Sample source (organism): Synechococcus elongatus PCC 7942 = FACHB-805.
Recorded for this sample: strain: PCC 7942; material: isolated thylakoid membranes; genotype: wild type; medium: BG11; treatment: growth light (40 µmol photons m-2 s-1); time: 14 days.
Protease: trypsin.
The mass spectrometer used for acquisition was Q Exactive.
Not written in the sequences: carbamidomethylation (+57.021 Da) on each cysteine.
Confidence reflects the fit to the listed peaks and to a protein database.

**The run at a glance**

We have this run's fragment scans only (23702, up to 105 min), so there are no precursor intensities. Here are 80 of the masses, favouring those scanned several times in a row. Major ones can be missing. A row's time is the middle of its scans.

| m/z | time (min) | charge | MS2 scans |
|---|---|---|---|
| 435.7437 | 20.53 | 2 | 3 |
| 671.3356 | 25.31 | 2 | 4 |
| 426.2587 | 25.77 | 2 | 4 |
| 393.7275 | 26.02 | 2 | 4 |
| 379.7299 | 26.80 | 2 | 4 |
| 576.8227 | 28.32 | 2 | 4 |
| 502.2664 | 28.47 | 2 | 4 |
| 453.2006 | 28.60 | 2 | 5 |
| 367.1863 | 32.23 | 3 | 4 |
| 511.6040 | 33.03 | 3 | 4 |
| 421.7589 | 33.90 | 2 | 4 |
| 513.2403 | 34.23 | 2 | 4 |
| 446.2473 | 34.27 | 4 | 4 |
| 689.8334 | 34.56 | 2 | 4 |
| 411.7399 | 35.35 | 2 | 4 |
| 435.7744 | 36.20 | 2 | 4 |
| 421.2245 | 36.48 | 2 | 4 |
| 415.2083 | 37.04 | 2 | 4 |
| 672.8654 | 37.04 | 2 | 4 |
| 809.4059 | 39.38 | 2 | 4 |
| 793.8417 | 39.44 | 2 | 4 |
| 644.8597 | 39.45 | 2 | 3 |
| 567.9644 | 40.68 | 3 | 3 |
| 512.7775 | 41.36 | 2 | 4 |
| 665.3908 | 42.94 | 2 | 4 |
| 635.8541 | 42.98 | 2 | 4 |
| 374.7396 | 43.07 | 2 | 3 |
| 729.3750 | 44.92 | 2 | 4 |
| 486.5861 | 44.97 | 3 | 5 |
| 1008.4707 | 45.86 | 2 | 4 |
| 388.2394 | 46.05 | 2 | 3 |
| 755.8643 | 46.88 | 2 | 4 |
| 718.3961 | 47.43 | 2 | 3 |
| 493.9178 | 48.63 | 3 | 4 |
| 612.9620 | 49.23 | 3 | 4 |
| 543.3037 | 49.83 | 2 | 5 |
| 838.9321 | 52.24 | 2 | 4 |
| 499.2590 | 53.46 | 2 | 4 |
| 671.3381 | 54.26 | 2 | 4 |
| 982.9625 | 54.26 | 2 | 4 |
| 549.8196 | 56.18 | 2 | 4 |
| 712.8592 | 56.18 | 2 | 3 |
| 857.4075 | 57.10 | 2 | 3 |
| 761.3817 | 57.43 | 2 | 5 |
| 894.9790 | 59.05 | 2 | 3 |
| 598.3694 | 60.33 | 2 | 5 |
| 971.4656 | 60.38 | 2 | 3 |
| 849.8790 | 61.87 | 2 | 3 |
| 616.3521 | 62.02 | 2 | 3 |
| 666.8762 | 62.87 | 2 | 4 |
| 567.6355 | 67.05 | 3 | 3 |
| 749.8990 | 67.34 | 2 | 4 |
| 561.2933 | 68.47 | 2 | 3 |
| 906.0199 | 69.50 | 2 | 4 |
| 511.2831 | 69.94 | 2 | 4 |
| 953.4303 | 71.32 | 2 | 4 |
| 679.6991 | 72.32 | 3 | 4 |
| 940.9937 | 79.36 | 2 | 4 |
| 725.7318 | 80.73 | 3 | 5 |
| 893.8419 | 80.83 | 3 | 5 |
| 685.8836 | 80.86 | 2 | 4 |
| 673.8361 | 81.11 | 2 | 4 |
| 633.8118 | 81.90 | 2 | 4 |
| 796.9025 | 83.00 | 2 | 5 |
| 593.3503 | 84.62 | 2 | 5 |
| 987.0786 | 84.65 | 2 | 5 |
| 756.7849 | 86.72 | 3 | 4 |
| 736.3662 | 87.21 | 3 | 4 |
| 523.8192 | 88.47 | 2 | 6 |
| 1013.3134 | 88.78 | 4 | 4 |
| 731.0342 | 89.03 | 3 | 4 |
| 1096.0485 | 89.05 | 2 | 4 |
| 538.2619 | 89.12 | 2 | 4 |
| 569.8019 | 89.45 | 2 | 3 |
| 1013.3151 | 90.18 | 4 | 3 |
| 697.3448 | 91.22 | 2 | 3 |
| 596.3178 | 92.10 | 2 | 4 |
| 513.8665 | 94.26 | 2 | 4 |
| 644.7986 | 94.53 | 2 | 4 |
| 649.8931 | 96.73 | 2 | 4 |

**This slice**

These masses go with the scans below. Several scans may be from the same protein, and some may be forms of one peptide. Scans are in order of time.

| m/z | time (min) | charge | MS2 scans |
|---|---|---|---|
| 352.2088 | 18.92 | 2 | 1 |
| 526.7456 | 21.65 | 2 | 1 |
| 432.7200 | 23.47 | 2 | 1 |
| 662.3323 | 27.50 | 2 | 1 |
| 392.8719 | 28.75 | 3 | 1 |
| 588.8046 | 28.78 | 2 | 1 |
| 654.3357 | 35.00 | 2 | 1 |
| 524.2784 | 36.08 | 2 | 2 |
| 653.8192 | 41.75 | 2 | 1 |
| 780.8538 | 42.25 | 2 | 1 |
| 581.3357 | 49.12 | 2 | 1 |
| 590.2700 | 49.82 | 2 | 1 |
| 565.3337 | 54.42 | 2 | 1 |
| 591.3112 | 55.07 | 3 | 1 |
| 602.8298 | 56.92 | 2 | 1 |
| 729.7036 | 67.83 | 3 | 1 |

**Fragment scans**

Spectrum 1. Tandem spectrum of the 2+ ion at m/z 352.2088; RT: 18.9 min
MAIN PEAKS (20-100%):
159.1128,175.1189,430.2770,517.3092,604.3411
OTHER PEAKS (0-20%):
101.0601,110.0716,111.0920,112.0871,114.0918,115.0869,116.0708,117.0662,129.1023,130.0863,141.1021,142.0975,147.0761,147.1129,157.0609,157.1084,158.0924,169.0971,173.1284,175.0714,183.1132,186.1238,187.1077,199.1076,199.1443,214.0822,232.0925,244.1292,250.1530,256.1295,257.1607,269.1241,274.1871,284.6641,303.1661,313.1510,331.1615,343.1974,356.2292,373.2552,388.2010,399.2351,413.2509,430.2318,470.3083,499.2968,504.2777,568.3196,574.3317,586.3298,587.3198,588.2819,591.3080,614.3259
Assignment: VSSGVVR
Chance of being right: 0.99
Protein: Circadian clock oscillator protein KaiC (kaiC, Q79PF4)
Peak assignments: 112.0871 = imm. R-NH3; 147.0761 = SS-CO internal; 157.0609 = SS-H2O internal; 157.1084 = y(1)-H2O; 158.0924 = y(1)-NH3; 159.1128 = a(2); 169.0971 = b(2)-H2O; 175.0714 = SS internal; 175.1189 = y(1); 187.1077 = b(2); 199.1443 = VV internal; 214.0822 = SSG-H2O internal; 232.0925 = SSG internal; 244.1292 = SGV internal; 250.1530 = y(5)-H2O++; 256.1295 = b(3)-H2O; 257.1607 = y(2)-NH3; 274.1871 = y(2); 303.1661 = a(4); 313.1510 = b(4)-H2O; 331.1615 = b(4); 343.1974 = SGVV internal; 356.2292 = y(3)-NH3; 373.2552 = y(3); 413.2509 = y(4)-NH3; 430.2318 = b(5); 430.2770 = y(4); 499.2968 = y(5)-H2O; 517.3092 = y(5); 586.3298 = y(6)-H2O; 587.3198 = y(6)-NH3; 604.3411 = y(6)

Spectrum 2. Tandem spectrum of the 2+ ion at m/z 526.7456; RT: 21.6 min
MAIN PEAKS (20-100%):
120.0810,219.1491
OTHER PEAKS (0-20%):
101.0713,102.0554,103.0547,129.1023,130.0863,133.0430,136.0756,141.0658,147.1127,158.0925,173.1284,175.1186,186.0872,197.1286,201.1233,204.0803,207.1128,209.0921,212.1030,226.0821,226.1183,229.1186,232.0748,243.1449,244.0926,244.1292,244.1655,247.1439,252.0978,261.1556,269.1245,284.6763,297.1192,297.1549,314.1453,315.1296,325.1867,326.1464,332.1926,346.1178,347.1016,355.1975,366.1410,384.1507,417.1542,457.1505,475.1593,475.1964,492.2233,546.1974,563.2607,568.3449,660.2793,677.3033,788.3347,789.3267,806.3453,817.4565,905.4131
Assignment: FVENACANK
Chance of being right: 0.99
Protein: Circadian clock oscillator protein KaiC (kaiC, Q79PF4)
Peak assignments: 102.0554 = imm. E; 120.0810 = imm. F; 129.1023 = y(1)-H2O; 130.0863 = y(1)-NH3; 133.0430 = imm. C(cam); 147.1127 = y(1); 158.0925 = NA-CO internal; 186.0872 = NA internal; 201.1233 = VE-CO internal; 204.0803 = AC-CO internal; 219.1491 = a(2); 226.0821 = EN-H2O internal; 229.1186 = VE internal; 232.0748 = AC internal; 243.1449 = y(2)-H2O; 244.0926 = EN internal; 244.1292 = y(2)-NH3; 247.1439 = b(2); 261.1556 = y(2); 297.1192 = ENA-H2O internal; 315.1296 = ENA internal; 332.1926 = y(3); 346.1178 = NAC internal; 417.1542 = NACA internal; 475.1593 = ENAC internal; 475.1964 = y(4)-NH3; 492.2233 = y(4); 563.2607 = y(5); 660.2793 = y(6)-NH3; 677.3033 = y(6); 788.3347 = y(7)-H2O; 789.3267 = y(7)-NH3; 806.3453 = y(7); 905.4131 = y(8)

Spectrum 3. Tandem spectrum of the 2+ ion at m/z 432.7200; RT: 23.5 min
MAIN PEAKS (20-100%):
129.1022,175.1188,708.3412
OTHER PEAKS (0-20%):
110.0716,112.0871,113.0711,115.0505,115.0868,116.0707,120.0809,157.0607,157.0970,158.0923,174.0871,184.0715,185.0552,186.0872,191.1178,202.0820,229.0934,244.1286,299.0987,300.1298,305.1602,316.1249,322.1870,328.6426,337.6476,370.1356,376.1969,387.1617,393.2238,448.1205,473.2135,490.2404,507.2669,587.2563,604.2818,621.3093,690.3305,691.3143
Assignment: GVSNNAFR
Chance of being right: 0.99
Protein: Circadian clock oscillator protein KaiC (kaiC, Q79PF4)
Peak assignments: 112.0871 = imm. R-NH3; 120.0809 = imm. F; 129.1022 = a(2); 157.0970 = b(2); 158.0923 = y(1)-NH3; 174.0871 = SN-CO internal; 175.1188 = y(1); 184.0715 = SN-H2O internal; 186.0872 = NA internal; 202.0820 = SN internal; 229.0934 = NN internal; 244.1286 = b(3); 300.1298 = NNA internal; 305.1602 = y(2)-NH3; 316.1249 = SNN internal; 322.1870 = y(2); 376.1969 = y(3)-NH3; 387.1617 = SNNA internal; 393.2238 = y(3); 490.2404 = y(4)-NH3; 507.2669 = y(4); 604.2818 = y(5)-NH3; 621.3093 = y(5); 691.3143 = y(6)-NH3; 708.3412 = y(6)

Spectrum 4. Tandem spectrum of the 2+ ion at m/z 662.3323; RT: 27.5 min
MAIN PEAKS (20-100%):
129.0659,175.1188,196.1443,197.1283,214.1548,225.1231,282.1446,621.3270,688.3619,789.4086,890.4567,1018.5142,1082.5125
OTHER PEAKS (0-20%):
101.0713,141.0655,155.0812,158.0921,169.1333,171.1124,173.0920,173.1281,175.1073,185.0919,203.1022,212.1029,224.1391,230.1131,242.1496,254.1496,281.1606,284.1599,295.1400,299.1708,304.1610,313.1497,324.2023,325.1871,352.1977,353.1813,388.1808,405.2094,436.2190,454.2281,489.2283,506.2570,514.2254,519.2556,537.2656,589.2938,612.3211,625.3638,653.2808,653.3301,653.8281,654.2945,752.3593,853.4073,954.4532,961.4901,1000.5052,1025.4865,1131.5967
Assignment: QIGATTVM(+15.99)TTER
Chance of being right: 0.99
Protein: Circadian clock oscillator protein KaiC (kaiC, Q79PF4)
Peak assignments: 101.0713 = a(1); 129.0659 = GA internal; 155.0812 = AT-H2O internal; 158.0921 = y(1)-NH3; 171.1124 = IG internal; 173.0920 = AT internal; 175.1073 = TT-CO internal; 175.1188 = y(1); 185.0919 = TT-H2O internal; 203.1022 = TT internal; 212.1029 = GAT-H2O internal; 214.1548 = a(2); 224.1391 = b(2)-H2O; 225.1231 = b(2)-NH3; 230.1131 = GAT internal; 242.1496 = b(2); 281.1606 = b(3)-H2O; 282.1446 = b(3)-NH3; 299.1708 = b(3); 304.1610 = y(2); 352.1977 = b(4)-H2O; 353.1813 = b(4)-NH3; 388.1808 = y(3)-NH3; 405.2094 = y(3); 454.2281 = b(5)-NH3; 489.2283 = y(4)-NH3; 506.2570 = y(4); 589.2938 = y(11)-H2O++; 653.3301 = parent-H2O++; 688.3619 = y(6)-CH4SO; 752.3593 = y(6); 789.4086 = y(7)-CH4SO; 853.4073 = y(7); 890.4567 = y(8)-CH4SO; 954.4532 = y(8); 961.4901 = y(9)-CH4SO; 1018.5142 = y(10)-CH4SO; 1025.4865 = y(9); 1082.5125 = y(10); 1131.5967 = y(11)-CH4SO

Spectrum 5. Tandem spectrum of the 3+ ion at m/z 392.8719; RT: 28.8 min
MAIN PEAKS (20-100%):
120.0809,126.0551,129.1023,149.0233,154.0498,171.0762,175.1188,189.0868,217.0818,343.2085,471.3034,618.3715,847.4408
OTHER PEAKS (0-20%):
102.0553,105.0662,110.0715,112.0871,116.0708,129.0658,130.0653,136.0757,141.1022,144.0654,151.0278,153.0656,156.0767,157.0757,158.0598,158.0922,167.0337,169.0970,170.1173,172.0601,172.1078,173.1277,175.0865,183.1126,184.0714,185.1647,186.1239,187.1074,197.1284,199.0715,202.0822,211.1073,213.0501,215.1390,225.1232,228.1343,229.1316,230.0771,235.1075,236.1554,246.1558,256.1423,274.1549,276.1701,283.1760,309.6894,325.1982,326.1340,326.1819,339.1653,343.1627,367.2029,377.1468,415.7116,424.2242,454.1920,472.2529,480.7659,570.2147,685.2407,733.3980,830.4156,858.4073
Assignment: SEINDFKPAR
Chance of being right: 0.99
Protein: Circadian clock oscillator protein KaiC (kaiC, Q79PF4)
Peak assignments: 102.0553 = imm. E; 112.0871 = imm. R-NH3; 120.0809 = imm. F; 141.1022 = PA-CO internal; 158.0922 = y(1)-NH3; 169.0970 = PA internal; 172.1078 = y(3)++; 175.1188 = y(1); 189.0868 = a(2); 199.0715 = b(2)-H2O; 202.0822 = ND-CO internal; 217.0818 = b(2); 228.1343 = IN internal; 229.1316 = y(2)-NH3; 230.0771 = ND internal; 236.1554 = y(4)++; 246.1558 = y(2); 276.1701 = FK internal; 309.6894 = y(5)++; 325.1982 = y(3)-H2O; 326.1819 = y(3)-NH3; 343.1627 = IND internal; 343.2085 = y(3); 367.2029 = y(6)++; 377.1468 = NDF internal; 415.7116 = y(7)-NH3++; 424.2242 = y(7)++; 471.3034 = y(4); 472.2529 = y(8)-NH3++; 480.7659 = y(8)++; 618.3715 = y(5); 733.3980 = y(6); 830.4156 = y(7)-NH3; 847.4408 = y(7)

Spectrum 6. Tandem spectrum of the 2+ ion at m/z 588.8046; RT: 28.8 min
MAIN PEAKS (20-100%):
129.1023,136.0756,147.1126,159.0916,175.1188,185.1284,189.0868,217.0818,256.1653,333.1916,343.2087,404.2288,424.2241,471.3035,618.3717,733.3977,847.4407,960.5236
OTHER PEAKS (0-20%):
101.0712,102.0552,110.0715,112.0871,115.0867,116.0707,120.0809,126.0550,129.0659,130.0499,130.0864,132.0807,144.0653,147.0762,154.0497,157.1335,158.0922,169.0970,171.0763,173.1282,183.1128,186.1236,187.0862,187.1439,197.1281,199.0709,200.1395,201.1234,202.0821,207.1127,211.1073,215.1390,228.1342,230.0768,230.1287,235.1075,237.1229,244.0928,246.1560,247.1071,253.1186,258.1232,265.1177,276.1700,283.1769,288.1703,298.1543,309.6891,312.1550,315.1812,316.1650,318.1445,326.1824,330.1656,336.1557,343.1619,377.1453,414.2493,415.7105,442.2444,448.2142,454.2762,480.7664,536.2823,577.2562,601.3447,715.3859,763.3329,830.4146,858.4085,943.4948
The same neutral mass as scan 5, at another charge and at about the same time. The peaks in common include scan 5's y(3), y(4), y(5), y(5)++, y(6), y(7), y(7)++ and y(8)++.
Assignment: SEINDFKPAR
Chance of being right: 0.99
Protein: Circadian clock oscillator protein KaiC (kaiC, Q79PF4)
Peak assignments: 102.0552 = imm. E; 112.0871 = imm. R-NH3; 120.0809 = imm. F; 158.0922 = y(1)-NH3; 169.0970 = PA internal; 175.1188 = y(1); 189.0868 = a(2); 199.0709 = b(2)-H2O; 200.1395 = IN-CO internal; 202.0821 = ND-CO internal; 217.0818 = b(2); 228.1342 = IN internal; 230.0768 = ND internal; 246.1560 = y(2); 276.1700 = FK internal; 309.6891 = y(5)++; 312.1550 = b(3)-H2O; 326.1824 = y(3)-NH3; 330.1656 = b(3); 343.1619 = IND internal; 343.2087 = y(3); 377.1453 = NDF internal; 415.7105 = y(7)-NH3++; 424.2241 = y(7)++; 454.2762 = y(4)-NH3; 471.3035 = y(4); 480.7664 = y(8)++; 536.2823 = y(9)-H2O++; 601.3447 = y(5)-NH3; 618.3717 = y(5); 715.3859 = y(6)-H2O; 733.3977 = y(6); 830.4146 = y(7)-NH3; 847.4407 = y(7); 943.4948 = y(8)-NH3; 960.5236 = y(8)

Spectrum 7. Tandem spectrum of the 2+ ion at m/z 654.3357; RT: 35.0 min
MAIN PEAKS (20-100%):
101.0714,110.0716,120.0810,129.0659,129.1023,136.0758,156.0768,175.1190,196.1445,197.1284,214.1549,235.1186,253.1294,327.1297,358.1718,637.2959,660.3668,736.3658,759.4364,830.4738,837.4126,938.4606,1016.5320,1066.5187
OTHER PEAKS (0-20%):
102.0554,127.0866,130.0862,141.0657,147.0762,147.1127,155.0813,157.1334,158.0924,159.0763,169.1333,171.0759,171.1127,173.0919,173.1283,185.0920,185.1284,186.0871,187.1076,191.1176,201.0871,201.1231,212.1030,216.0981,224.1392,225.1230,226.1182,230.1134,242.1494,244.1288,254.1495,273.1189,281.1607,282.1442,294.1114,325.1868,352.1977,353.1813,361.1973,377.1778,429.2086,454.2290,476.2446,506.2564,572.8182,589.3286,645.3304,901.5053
Against scan 4, the neutral mass is about 15.99 Da lighter. Recurring here: scan 4's b(2), y(1) and y(4). Moved by the same mass: that scan's y(6) to 736.3658, y(7) to 837.4126, y(8) to 938.4606, y(10) to 1066.5187.
Assignment: QIGATTVMTTER
Chance of being right: 0.99
Protein: Circadian clock oscillator protein KaiC (kaiC, Q79PF4)
Peak assignments: 101.0714 = a(1); 102.0554 = imm. E; 158.0924 = y(1)-NH3; 175.1190 = y(1); 212.1030 = GAT-H2O internal; 214.1549 = a(2); 224.1392 = b(2)-H2O; 225.1230 = b(2)-NH3; 230.1134 = GAT internal; 242.1494 = b(2); 281.1607 = b(3)-H2O; 282.1442 = b(3)-NH3; 352.1977 = b(4)-H2O; 353.1813 = b(4)-NH3; 454.2290 = b(5)-NH3; 506.2564 = y(4); 637.2959 = y(5); 645.3304 = parent-H2O++; 736.3658 = y(6); 837.4126 = y(7); 938.4606 = y(8); 1066.5187 = y(10)

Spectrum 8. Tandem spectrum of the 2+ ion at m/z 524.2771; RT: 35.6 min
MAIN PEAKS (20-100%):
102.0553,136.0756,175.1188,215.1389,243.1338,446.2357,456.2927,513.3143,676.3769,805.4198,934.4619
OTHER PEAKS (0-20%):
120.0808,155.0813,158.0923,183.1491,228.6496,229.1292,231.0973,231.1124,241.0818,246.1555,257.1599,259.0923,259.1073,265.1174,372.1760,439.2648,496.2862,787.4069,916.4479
Assignment: IEEYGPIAR
Chance of being right: 0.99
Protein: Circadian clock oscillator protein KaiC (kaiC, Q79PF4)
Peak assignments: 102.0553 = imm. E; 136.0756 = imm. Y; 155.0813 = GP internal; 158.0923 = y(1)-NH3; 175.1188 = y(1); 215.1389 = a(2); 228.6496 = y(4)++; 229.1292 = y(2)-NH3; 231.0973 = EE-CO internal; 241.0818 = EE-H2O internal; 243.1338 = b(2); 246.1555 = y(2); 257.1599 = y(5)++; 259.0923 = EE internal; 372.1760 = b(3); 439.2648 = y(4)-NH3; 456.2927 = y(4); 496.2862 = y(5)-NH3; 513.3143 = y(5); 676.3769 = y(6); 787.4069 = y(7)-H2O; 805.4198 = y(7); 916.4479 = y(8)-H2O; 934.4619 = y(8)

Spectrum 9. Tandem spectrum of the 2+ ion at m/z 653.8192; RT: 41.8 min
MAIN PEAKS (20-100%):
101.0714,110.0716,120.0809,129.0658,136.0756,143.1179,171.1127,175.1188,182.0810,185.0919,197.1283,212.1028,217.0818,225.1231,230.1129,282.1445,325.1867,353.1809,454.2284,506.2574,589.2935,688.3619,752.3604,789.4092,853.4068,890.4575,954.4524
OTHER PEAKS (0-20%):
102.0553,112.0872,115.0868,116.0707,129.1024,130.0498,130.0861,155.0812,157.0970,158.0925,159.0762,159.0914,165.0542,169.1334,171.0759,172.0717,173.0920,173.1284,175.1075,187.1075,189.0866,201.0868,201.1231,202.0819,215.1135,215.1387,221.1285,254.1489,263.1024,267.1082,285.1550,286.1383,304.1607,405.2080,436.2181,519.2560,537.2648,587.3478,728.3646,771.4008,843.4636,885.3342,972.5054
Relative to scan 4, the neutral mass is about 17.03 Da lighter. Recurring here: that scan's y(1), y(2), y(3), y(4), y(6), y(7) and y(8). Shifted by that mass: scan 4's b(2) to 225.1231, b(3) to 282.1445.
Assignment: (-17.03)-QIGATTVM(+15.99)TTER
Chance of being right: 0.99
Protein: Circadian clock oscillator protein KaiC (kaiC, Q79PF4)
Peak assignments: 101.0714 = imm. Q; 102.0553 = imm. E; 112.0872 = imm. R-NH3; 158.0925 = y(1)-NH3; 175.1188 = y(1); 197.1283 = a(2); 212.1028 = GAT-H2O internal; 225.1231 = b(2); 230.1129 = GAT internal; 254.1489 = a(3); 282.1445 = b(3); 304.1607 = y(2); 325.1867 = a(4); 353.1809 = b(4); 405.2080 = y(3); 436.2181 = b(5)-H2O; 454.2284 = b(5); 506.2574 = y(4); 537.2648 = b(6)-H2O; 589.2935 = y(11)-H2O++; 688.3619 = y(6)-CH4SO; 752.3604 = y(6); 789.4092 = y(7)-CH4SO; 853.4068 = y(7); 890.4575 = y(8)-CH4SO; 954.4524 = y(8)

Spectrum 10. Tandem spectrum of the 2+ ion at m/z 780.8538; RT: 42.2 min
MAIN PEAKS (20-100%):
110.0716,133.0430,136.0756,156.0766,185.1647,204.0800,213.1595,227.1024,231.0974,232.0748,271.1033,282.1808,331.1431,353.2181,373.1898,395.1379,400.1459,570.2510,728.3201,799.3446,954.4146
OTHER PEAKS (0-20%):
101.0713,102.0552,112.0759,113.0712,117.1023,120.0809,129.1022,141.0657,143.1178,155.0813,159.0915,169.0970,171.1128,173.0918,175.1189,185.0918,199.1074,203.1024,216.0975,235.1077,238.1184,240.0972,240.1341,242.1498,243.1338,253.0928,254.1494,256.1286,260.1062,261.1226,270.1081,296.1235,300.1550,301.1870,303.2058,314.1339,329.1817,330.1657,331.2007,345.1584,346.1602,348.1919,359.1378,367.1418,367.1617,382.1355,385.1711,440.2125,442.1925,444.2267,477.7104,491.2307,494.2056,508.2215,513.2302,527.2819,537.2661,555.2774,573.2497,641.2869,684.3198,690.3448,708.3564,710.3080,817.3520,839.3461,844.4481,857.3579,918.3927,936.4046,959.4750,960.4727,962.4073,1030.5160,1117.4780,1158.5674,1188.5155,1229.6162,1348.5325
Assignment: IVCAYPESAGLEDH
Chance of being right: 0.99
Protein: Circadian clock oscillator protein KaiC (kaiC, Q79PF4)
Peak assignments: 102.0552 = imm. E; 110.0716 = imm. H; 133.0430 = imm. C(cam); 136.0756 = imm. Y; 143.1178 = GL-CO internal; 156.0766 = y(1); 171.1128 = GL internal; 185.1647 = a(2); 199.1074 = PE-CO internal; 204.0800 = CA-CO internal; 213.1595 = b(2); 216.0975 = SAG internal; 227.1024 = PE internal; 232.0748 = CA internal; 235.1077 = AY internal; 242.1498 = AGL internal; 243.1338 = LE internal; 253.0928 = y(2)-H2O; 260.1062 = VC internal; 261.1226 = YP internal; 271.1033 = y(2); 296.1235 = PES-H2O internal; 300.1550 = GLE internal; 314.1339 = PES internal; 329.1817 = SAGL internal; 331.1431 = VCA internal; 373.1898 = b(3); 382.1355 = y(3)-H2O; 385.1711 = PESA internal; 395.1379 = CAY internal; 400.1459 = y(3); 442.1925 = PESAG internal; 444.2267 = b(4); 477.7104 = y(9)++; 494.2056 = VCAY internal; 513.2302 = y(4); 555.2774 = PESAGL internal; 570.2510 = y(5); 641.2869 = y(6); 710.3080 = y(7)-H2O; 728.3201 = y(7); 839.3461 = y(8)-H2O; 857.3579 = y(8); 936.4046 = y(9)-H2O; 954.4146 = y(9); 1117.4780 = y(10); 1188.5155 = y(11)

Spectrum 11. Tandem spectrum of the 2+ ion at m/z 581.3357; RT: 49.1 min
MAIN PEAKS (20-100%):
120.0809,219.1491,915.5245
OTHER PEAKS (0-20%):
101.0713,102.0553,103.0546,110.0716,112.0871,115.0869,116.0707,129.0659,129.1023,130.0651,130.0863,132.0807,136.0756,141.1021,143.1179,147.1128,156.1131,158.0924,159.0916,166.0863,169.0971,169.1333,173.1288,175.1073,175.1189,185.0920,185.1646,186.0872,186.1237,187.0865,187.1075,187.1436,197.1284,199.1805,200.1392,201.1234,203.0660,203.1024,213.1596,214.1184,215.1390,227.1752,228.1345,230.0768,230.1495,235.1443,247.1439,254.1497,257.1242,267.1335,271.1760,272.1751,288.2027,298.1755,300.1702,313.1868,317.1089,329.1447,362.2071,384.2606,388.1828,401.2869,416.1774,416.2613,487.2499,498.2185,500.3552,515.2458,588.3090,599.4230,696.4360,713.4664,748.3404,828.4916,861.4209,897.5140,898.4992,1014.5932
Assignment: FVSDNVVILR
Chance of being right: 0.99
Protein: Circadian clock oscillator protein KaiC (kaiC, Q79PF4)
Peak assignments: 112.0871 = imm. R-NH3; 120.0809 = imm. F; 158.0924 = y(1)-NH3; 169.0971 = VS-H2O internal; 175.1189 = y(1); 185.1646 = VI-CO internal; 186.1237 = NV-CO internal; 187.1075 = VS internal; 199.1805 = IL-CO internal; 203.0660 = SD internal; 213.1596 = VI internal; 214.1184 = NV internal; 219.1491 = a(2); 227.1752 = IL internal; 230.0768 = DN internal; 247.1439 = b(2); 271.1760 = y(2)-NH3; 288.2027 = y(2); 313.1868 = NVV internal; 317.1089 = SDN internal; 329.1447 = DNV internal; 384.2606 = y(3)-NH3; 401.2869 = y(3); 416.1774 = VSDN internal; 500.3552 = y(4); 599.4230 = y(5); 696.4360 = y(6)-NH3; 713.4664 = y(6); 828.4916 = y(7); 897.5140 = y(8)-H2O; 898.4992 = y(8)-NH3; 915.5245 = y(8); 1014.5932 = y(9)

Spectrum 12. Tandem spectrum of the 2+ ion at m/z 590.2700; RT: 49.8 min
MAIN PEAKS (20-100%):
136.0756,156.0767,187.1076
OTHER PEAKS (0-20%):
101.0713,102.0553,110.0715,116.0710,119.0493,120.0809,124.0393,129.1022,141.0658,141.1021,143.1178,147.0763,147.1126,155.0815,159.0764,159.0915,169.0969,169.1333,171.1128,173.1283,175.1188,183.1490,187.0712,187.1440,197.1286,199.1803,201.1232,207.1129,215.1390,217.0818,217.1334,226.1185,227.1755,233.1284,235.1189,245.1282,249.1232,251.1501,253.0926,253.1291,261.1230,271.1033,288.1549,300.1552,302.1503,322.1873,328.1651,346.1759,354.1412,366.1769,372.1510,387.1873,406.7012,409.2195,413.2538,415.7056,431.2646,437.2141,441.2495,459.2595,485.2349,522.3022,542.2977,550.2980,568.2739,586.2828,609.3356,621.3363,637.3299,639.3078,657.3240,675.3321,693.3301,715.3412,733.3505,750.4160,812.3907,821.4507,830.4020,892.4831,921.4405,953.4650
Assignment: GEYPFTITDH
Chance of being right: 0.99
Protein: Circadian clock oscillator protein KaiC (kaiC, Q79PF4)
Peak assignments: 102.0553 = imm. E; 110.0715 = imm. H; 120.0809 = imm. F; 136.0756 = imm. Y; 156.0767 = y(1); 159.0764 = a(2); 187.0712 = b(2); 187.1440 = TI-CO internal; 197.1286 = TI-H2O internal; 215.1390 = TI internal; 217.0818 = TD internal; 217.1334 = PF-CO internal; 233.1284 = YP-CO internal; 245.1282 = PF internal; 249.1232 = FT internal; 253.0926 = y(2)-H2O; 261.1230 = YP internal; 271.1033 = y(2); 328.1651 = PFT-H2O internal; 346.1759 = PFT internal; 354.1412 = y(3)-H2O; 372.1510 = y(3); 406.7012 = y(7)-H2O++; 415.7056 = y(7)++; 459.2595 = PFTI internal; 485.2349 = y(4); 568.2739 = y(5)-H2O; 586.2828 = y(5); 675.3321 = PFTITD internal; 715.3412 = y(6)-H2O; 733.3505 = y(6); 812.3907 = y(7)-H2O; 830.4020 = y(7)

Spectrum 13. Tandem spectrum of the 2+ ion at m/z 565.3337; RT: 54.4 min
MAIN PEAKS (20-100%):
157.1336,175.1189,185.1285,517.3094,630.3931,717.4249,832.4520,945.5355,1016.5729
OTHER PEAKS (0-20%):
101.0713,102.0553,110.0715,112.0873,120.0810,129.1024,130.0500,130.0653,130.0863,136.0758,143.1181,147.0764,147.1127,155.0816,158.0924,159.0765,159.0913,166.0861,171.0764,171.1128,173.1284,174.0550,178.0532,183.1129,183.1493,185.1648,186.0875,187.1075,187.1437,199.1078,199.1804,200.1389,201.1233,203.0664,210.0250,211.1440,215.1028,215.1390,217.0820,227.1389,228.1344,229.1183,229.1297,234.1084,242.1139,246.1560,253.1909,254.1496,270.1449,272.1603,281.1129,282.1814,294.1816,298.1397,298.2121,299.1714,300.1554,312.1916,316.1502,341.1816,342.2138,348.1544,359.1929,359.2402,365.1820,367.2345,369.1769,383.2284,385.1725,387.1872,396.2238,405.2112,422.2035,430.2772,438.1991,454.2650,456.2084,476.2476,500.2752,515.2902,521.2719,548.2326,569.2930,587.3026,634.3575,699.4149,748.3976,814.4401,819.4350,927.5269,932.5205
Assignment: IAIDSLSALAR
Chance of being right: 0.99
Protein: Circadian clock oscillator protein KaiC (kaiC, Q79PF4)
Peak assignments: 112.0873 = imm. R-NH3; 157.1336 = a(2); 158.0924 = y(1)-NH3; 159.0765 = SA internal; 173.1284 = SL-CO internal; 175.1189 = y(1); 183.1129 = SL-H2O internal; 185.1285 = b(2); 201.1233 = SL internal; 203.0664 = DS internal; 229.1183 = ID internal; 229.1297 = y(2)-NH3; 246.1560 = y(2); 254.1496 = LSA-H2O internal; 272.1603 = LSA internal; 298.1397 = IDS-H2O internal; 298.2121 = b(3); 300.1554 = AID internal; 316.1502 = IDS internal; 342.2138 = y(3)-NH3; 359.1929 = SLSA internal; 359.2402 = y(3); 387.1872 = AIDS internal; 430.2772 = y(4); 500.2752 = b(5); 517.3094 = y(5); 630.3931 = y(6); 699.4149 = y(7)-H2O; 717.4249 = y(7); 814.4401 = y(8)-H2O; 832.4520 = y(8); 927.5269 = y(9)-H2O; 945.5355 = y(9); 1016.5729 = y(10)

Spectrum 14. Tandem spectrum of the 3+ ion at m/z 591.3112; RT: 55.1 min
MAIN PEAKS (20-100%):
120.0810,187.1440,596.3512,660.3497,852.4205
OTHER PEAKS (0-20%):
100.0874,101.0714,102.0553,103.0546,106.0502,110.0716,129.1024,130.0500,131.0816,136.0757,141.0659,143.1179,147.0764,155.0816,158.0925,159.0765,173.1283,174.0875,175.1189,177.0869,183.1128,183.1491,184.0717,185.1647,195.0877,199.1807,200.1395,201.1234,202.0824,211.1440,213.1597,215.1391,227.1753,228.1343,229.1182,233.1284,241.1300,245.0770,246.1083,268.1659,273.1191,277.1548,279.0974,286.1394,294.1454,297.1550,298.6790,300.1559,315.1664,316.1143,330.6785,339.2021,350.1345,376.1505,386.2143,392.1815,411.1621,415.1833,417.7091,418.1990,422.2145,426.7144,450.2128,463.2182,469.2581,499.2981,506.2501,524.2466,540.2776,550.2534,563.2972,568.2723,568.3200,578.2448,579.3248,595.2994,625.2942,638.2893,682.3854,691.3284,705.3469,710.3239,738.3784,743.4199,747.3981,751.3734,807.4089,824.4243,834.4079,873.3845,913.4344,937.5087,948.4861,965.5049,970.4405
Assignment: TITDHGINIFPLGAM(+15.99)R
Chance of being right: 0.99
Protein: Circadian clock oscillator protein KaiC (kaiC, Q79PF4)
Peak assignments: 110.0716 = imm. H; 120.0810 = imm. F; 158.0925 = y(1)-NH3; 175.1189 = y(1); 183.1491 = PL-CO internal; 187.1440 = a(2); 195.0877 = HG internal; 200.1395 = IN-CO internal; 211.1440 = PL internal; 215.1391 = b(2); 228.1343 = IN internal; 268.1659 = PLG internal; 298.6790 = y(6)-CH4SO++; 330.6785 = y(6)++; 339.2021 = PLGA internal; 386.2143 = y(4)-CH4SO; 411.1621 = TDHG internal; 417.7091 = b(8)-H2O++; 418.1990 = b(8)-NH3++; 422.2145 = HGIN internal; 426.7144 = b(8)++; 450.2128 = y(4); 499.2981 = y(5)-CH4SO; 540.2776 = a(5); 563.2972 = y(5); 568.2723 = b(5); 596.3512 = y(6)-CH4SO; 625.2942 = b(6); 660.3497 = y(6); 738.3784 = b(7); 743.4199 = y(7)-CH4SO; 824.4243 = a(8); 834.4079 = b(8)-H2O; 852.4205 = b(8); 937.5087 = a(9); 948.4861 = b(9)-NH3; 965.5049 = b(9)

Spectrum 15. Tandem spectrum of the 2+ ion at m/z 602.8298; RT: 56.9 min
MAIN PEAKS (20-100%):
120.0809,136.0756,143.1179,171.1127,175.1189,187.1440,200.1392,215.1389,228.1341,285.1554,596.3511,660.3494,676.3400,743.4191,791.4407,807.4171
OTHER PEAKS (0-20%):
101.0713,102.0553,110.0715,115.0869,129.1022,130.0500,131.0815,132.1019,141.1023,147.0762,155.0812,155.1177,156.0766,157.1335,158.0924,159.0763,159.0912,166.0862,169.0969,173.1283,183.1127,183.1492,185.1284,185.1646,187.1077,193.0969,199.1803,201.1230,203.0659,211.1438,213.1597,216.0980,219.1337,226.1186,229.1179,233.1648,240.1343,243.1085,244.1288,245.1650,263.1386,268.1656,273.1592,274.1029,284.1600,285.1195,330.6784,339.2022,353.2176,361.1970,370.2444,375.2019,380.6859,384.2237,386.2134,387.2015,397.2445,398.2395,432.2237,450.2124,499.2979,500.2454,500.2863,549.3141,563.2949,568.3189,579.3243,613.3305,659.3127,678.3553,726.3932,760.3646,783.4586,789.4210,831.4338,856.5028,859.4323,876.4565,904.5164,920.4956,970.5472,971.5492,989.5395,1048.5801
Compared with scan 14, this peptide measures about 567.27 Da lighter. Shared peaks include that scan's y(1), y(4), y(5), y(6) and y(6)++. Shifted by that mass: that scan's b(7) to 171.1127 (b(2) here), b(8) to 285.1554 (b(3) here), b(9) to 398.2395 (b(4) here).
Assignment: GINIFPLGAM(+15.99)R
Chance of being right: 0.99
Protein: Circadian clock oscillator protein KaiC (kaiC, Q79PF4)
Peak assignments: 120.0809 = imm. F; 143.1179 = a(2); 158.0924 = y(1)-NH3; 171.1127 = b(2); 175.1189 = y(1); 268.1656 = PLG internal; 285.1554 = b(3); 330.6784 = y(6)++; 339.2022 = PLGA internal; 370.2444 = a(4); 375.2019 = NIF internal; 386.2134 = y(4)-CH4SO; 398.2395 = b(4); 450.2124 = y(4); 499.2979 = y(5)-CH4SO; 563.2949 = y(5); 596.3511 = y(6)-CH4SO; 660.3494 = y(6); 743.4191 = y(7)-CH4SO; 807.4171 = y(7); 856.5028 = y(8)-CH4SO; 920.4956 = y(8); 970.5472 = y(9)-CH4SO; 971.5492 = y(9)-CH4SO isotope

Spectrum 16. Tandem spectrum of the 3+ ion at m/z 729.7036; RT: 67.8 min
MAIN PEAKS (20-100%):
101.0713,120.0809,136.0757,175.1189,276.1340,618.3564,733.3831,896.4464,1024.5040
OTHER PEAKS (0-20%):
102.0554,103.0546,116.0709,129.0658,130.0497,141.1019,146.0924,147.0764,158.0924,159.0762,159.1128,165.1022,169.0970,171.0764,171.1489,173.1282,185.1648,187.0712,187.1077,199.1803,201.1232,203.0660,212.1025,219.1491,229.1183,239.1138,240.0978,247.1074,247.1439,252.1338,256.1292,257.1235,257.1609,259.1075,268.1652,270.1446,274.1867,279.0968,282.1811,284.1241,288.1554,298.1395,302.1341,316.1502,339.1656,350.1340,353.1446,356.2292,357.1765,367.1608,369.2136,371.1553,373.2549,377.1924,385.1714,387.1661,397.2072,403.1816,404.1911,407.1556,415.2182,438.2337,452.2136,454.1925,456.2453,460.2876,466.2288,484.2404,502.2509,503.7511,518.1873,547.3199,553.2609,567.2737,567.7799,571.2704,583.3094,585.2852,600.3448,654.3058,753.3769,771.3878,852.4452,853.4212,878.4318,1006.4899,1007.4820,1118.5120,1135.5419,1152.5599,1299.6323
Assignment: VSIDSVTSVFQQYDASSVVR
Chance of being right: 0.99
Protein: Circadian clock oscillator protein KaiC (kaiC, Q79PF4)
Peak assignments: 101.0713 = imm. Q; 120.0809 = imm. F; 136.0757 = imm. Y; 158.0924 = y(1)-NH3; 159.0762 = AS internal; 159.1128 = a(2); 169.0970 = b(2)-H2O; 173.1282 = SI-CO internal; 175.1189 = y(1); 187.0712 = DA internal; 187.1077 = b(2); 201.1232 = SI internal; 203.0660 = DS internal; 219.1491 = VF-CO internal; 229.1183 = ID internal; 247.1439 = VF internal; 257.1235 = QQ internal; 257.1609 = y(2)-NH3; 270.1446 = SVT-H2O internal; 274.1867 = y(2); 276.1340 = FQ internal; 279.0968 = YD internal; 282.1811 = b(3)-H2O; 284.1241 = DSV-H2O internal; 288.1554 = SVT internal; 298.1395 = SID-H2O internal; 302.1341 = DSV internal; 316.1502 = SID internal; 350.1340 = YDA internal; 356.2292 = y(3)-NH3; 373.2549 = y(3); 397.2072 = b(4)-H2O; 403.1816 = SIDS internal; 404.1911 = FQQ internal; 407.1556 = QYD internal; 415.2182 = b(4); 460.2876 = y(4); 484.2404 = b(5)-H2O; 502.2509 = b(5); 503.7511 = y(9)-H2O++; 547.3199 = y(5); 567.7799 = y(10)-H2O++; 583.3094 = b(6)-H2O; 600.3448 = y(6)-H2O; 618.3564 = y(6); 733.3831 = y(7); 771.3878 = b(8)-H2O; 878.4318 = y(8)-H2O; 896.4464 = y(8); 1006.4899 = y(9)-H2O; 1007.4820 = y(9)-NH3; 1024.5040 = y(9); 1135.5419 = y(10)-NH3; 1152.5599 = y(10); 1299.6323 = y(11)

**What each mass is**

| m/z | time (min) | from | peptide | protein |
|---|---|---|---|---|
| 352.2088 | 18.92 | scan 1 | VSSGVVR | kaiC |
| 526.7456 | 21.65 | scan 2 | FVENACANK | kaiC |
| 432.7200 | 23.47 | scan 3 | GVSNNAFR | kaiC |
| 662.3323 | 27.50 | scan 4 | QIGATTVM(+15.99)TTER | kaiC |
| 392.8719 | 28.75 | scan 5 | SEINDFKPAR | kaiC |
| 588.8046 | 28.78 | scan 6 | SEINDFKPAR | kaiC |
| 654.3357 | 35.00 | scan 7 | QIGATTVMTTER | kaiC |
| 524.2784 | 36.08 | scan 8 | IEEYGPIAR | kaiC |
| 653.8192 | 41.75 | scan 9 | (-17.03)-QIGATTVM(+15.99)TTER | kaiC |
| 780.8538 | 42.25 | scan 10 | IVCAYPESAGLEDH | kaiC |
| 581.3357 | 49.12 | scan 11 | FVSDNVVILR | kaiC |
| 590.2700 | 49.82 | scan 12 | GEYPFTITDH | kaiC |
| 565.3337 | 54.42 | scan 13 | IAIDSLSALAR | kaiC |
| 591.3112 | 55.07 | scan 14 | TITDHGINIFPLGAM(+15.99)R | kaiC |
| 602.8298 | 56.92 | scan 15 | GINIFPLGAM(+15.99)R | kaiC |
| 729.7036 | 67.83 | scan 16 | VSIDSVTSVFQQYDASSVVR | kaiC |

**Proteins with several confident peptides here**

- Scans 1, 2, 3, 4, 5, 6, 7, 8, 9, 10, 11, 12, 13, 14, 15 and 16: 13 peptides of Circadian clock oscillator protein KaiC (kaiC, Q79PF4). These scans cover residues 142-161, 173-193, 199-208, 233-253, 263-269, 301-309, 346-359 and 365-393 of its 519 residues.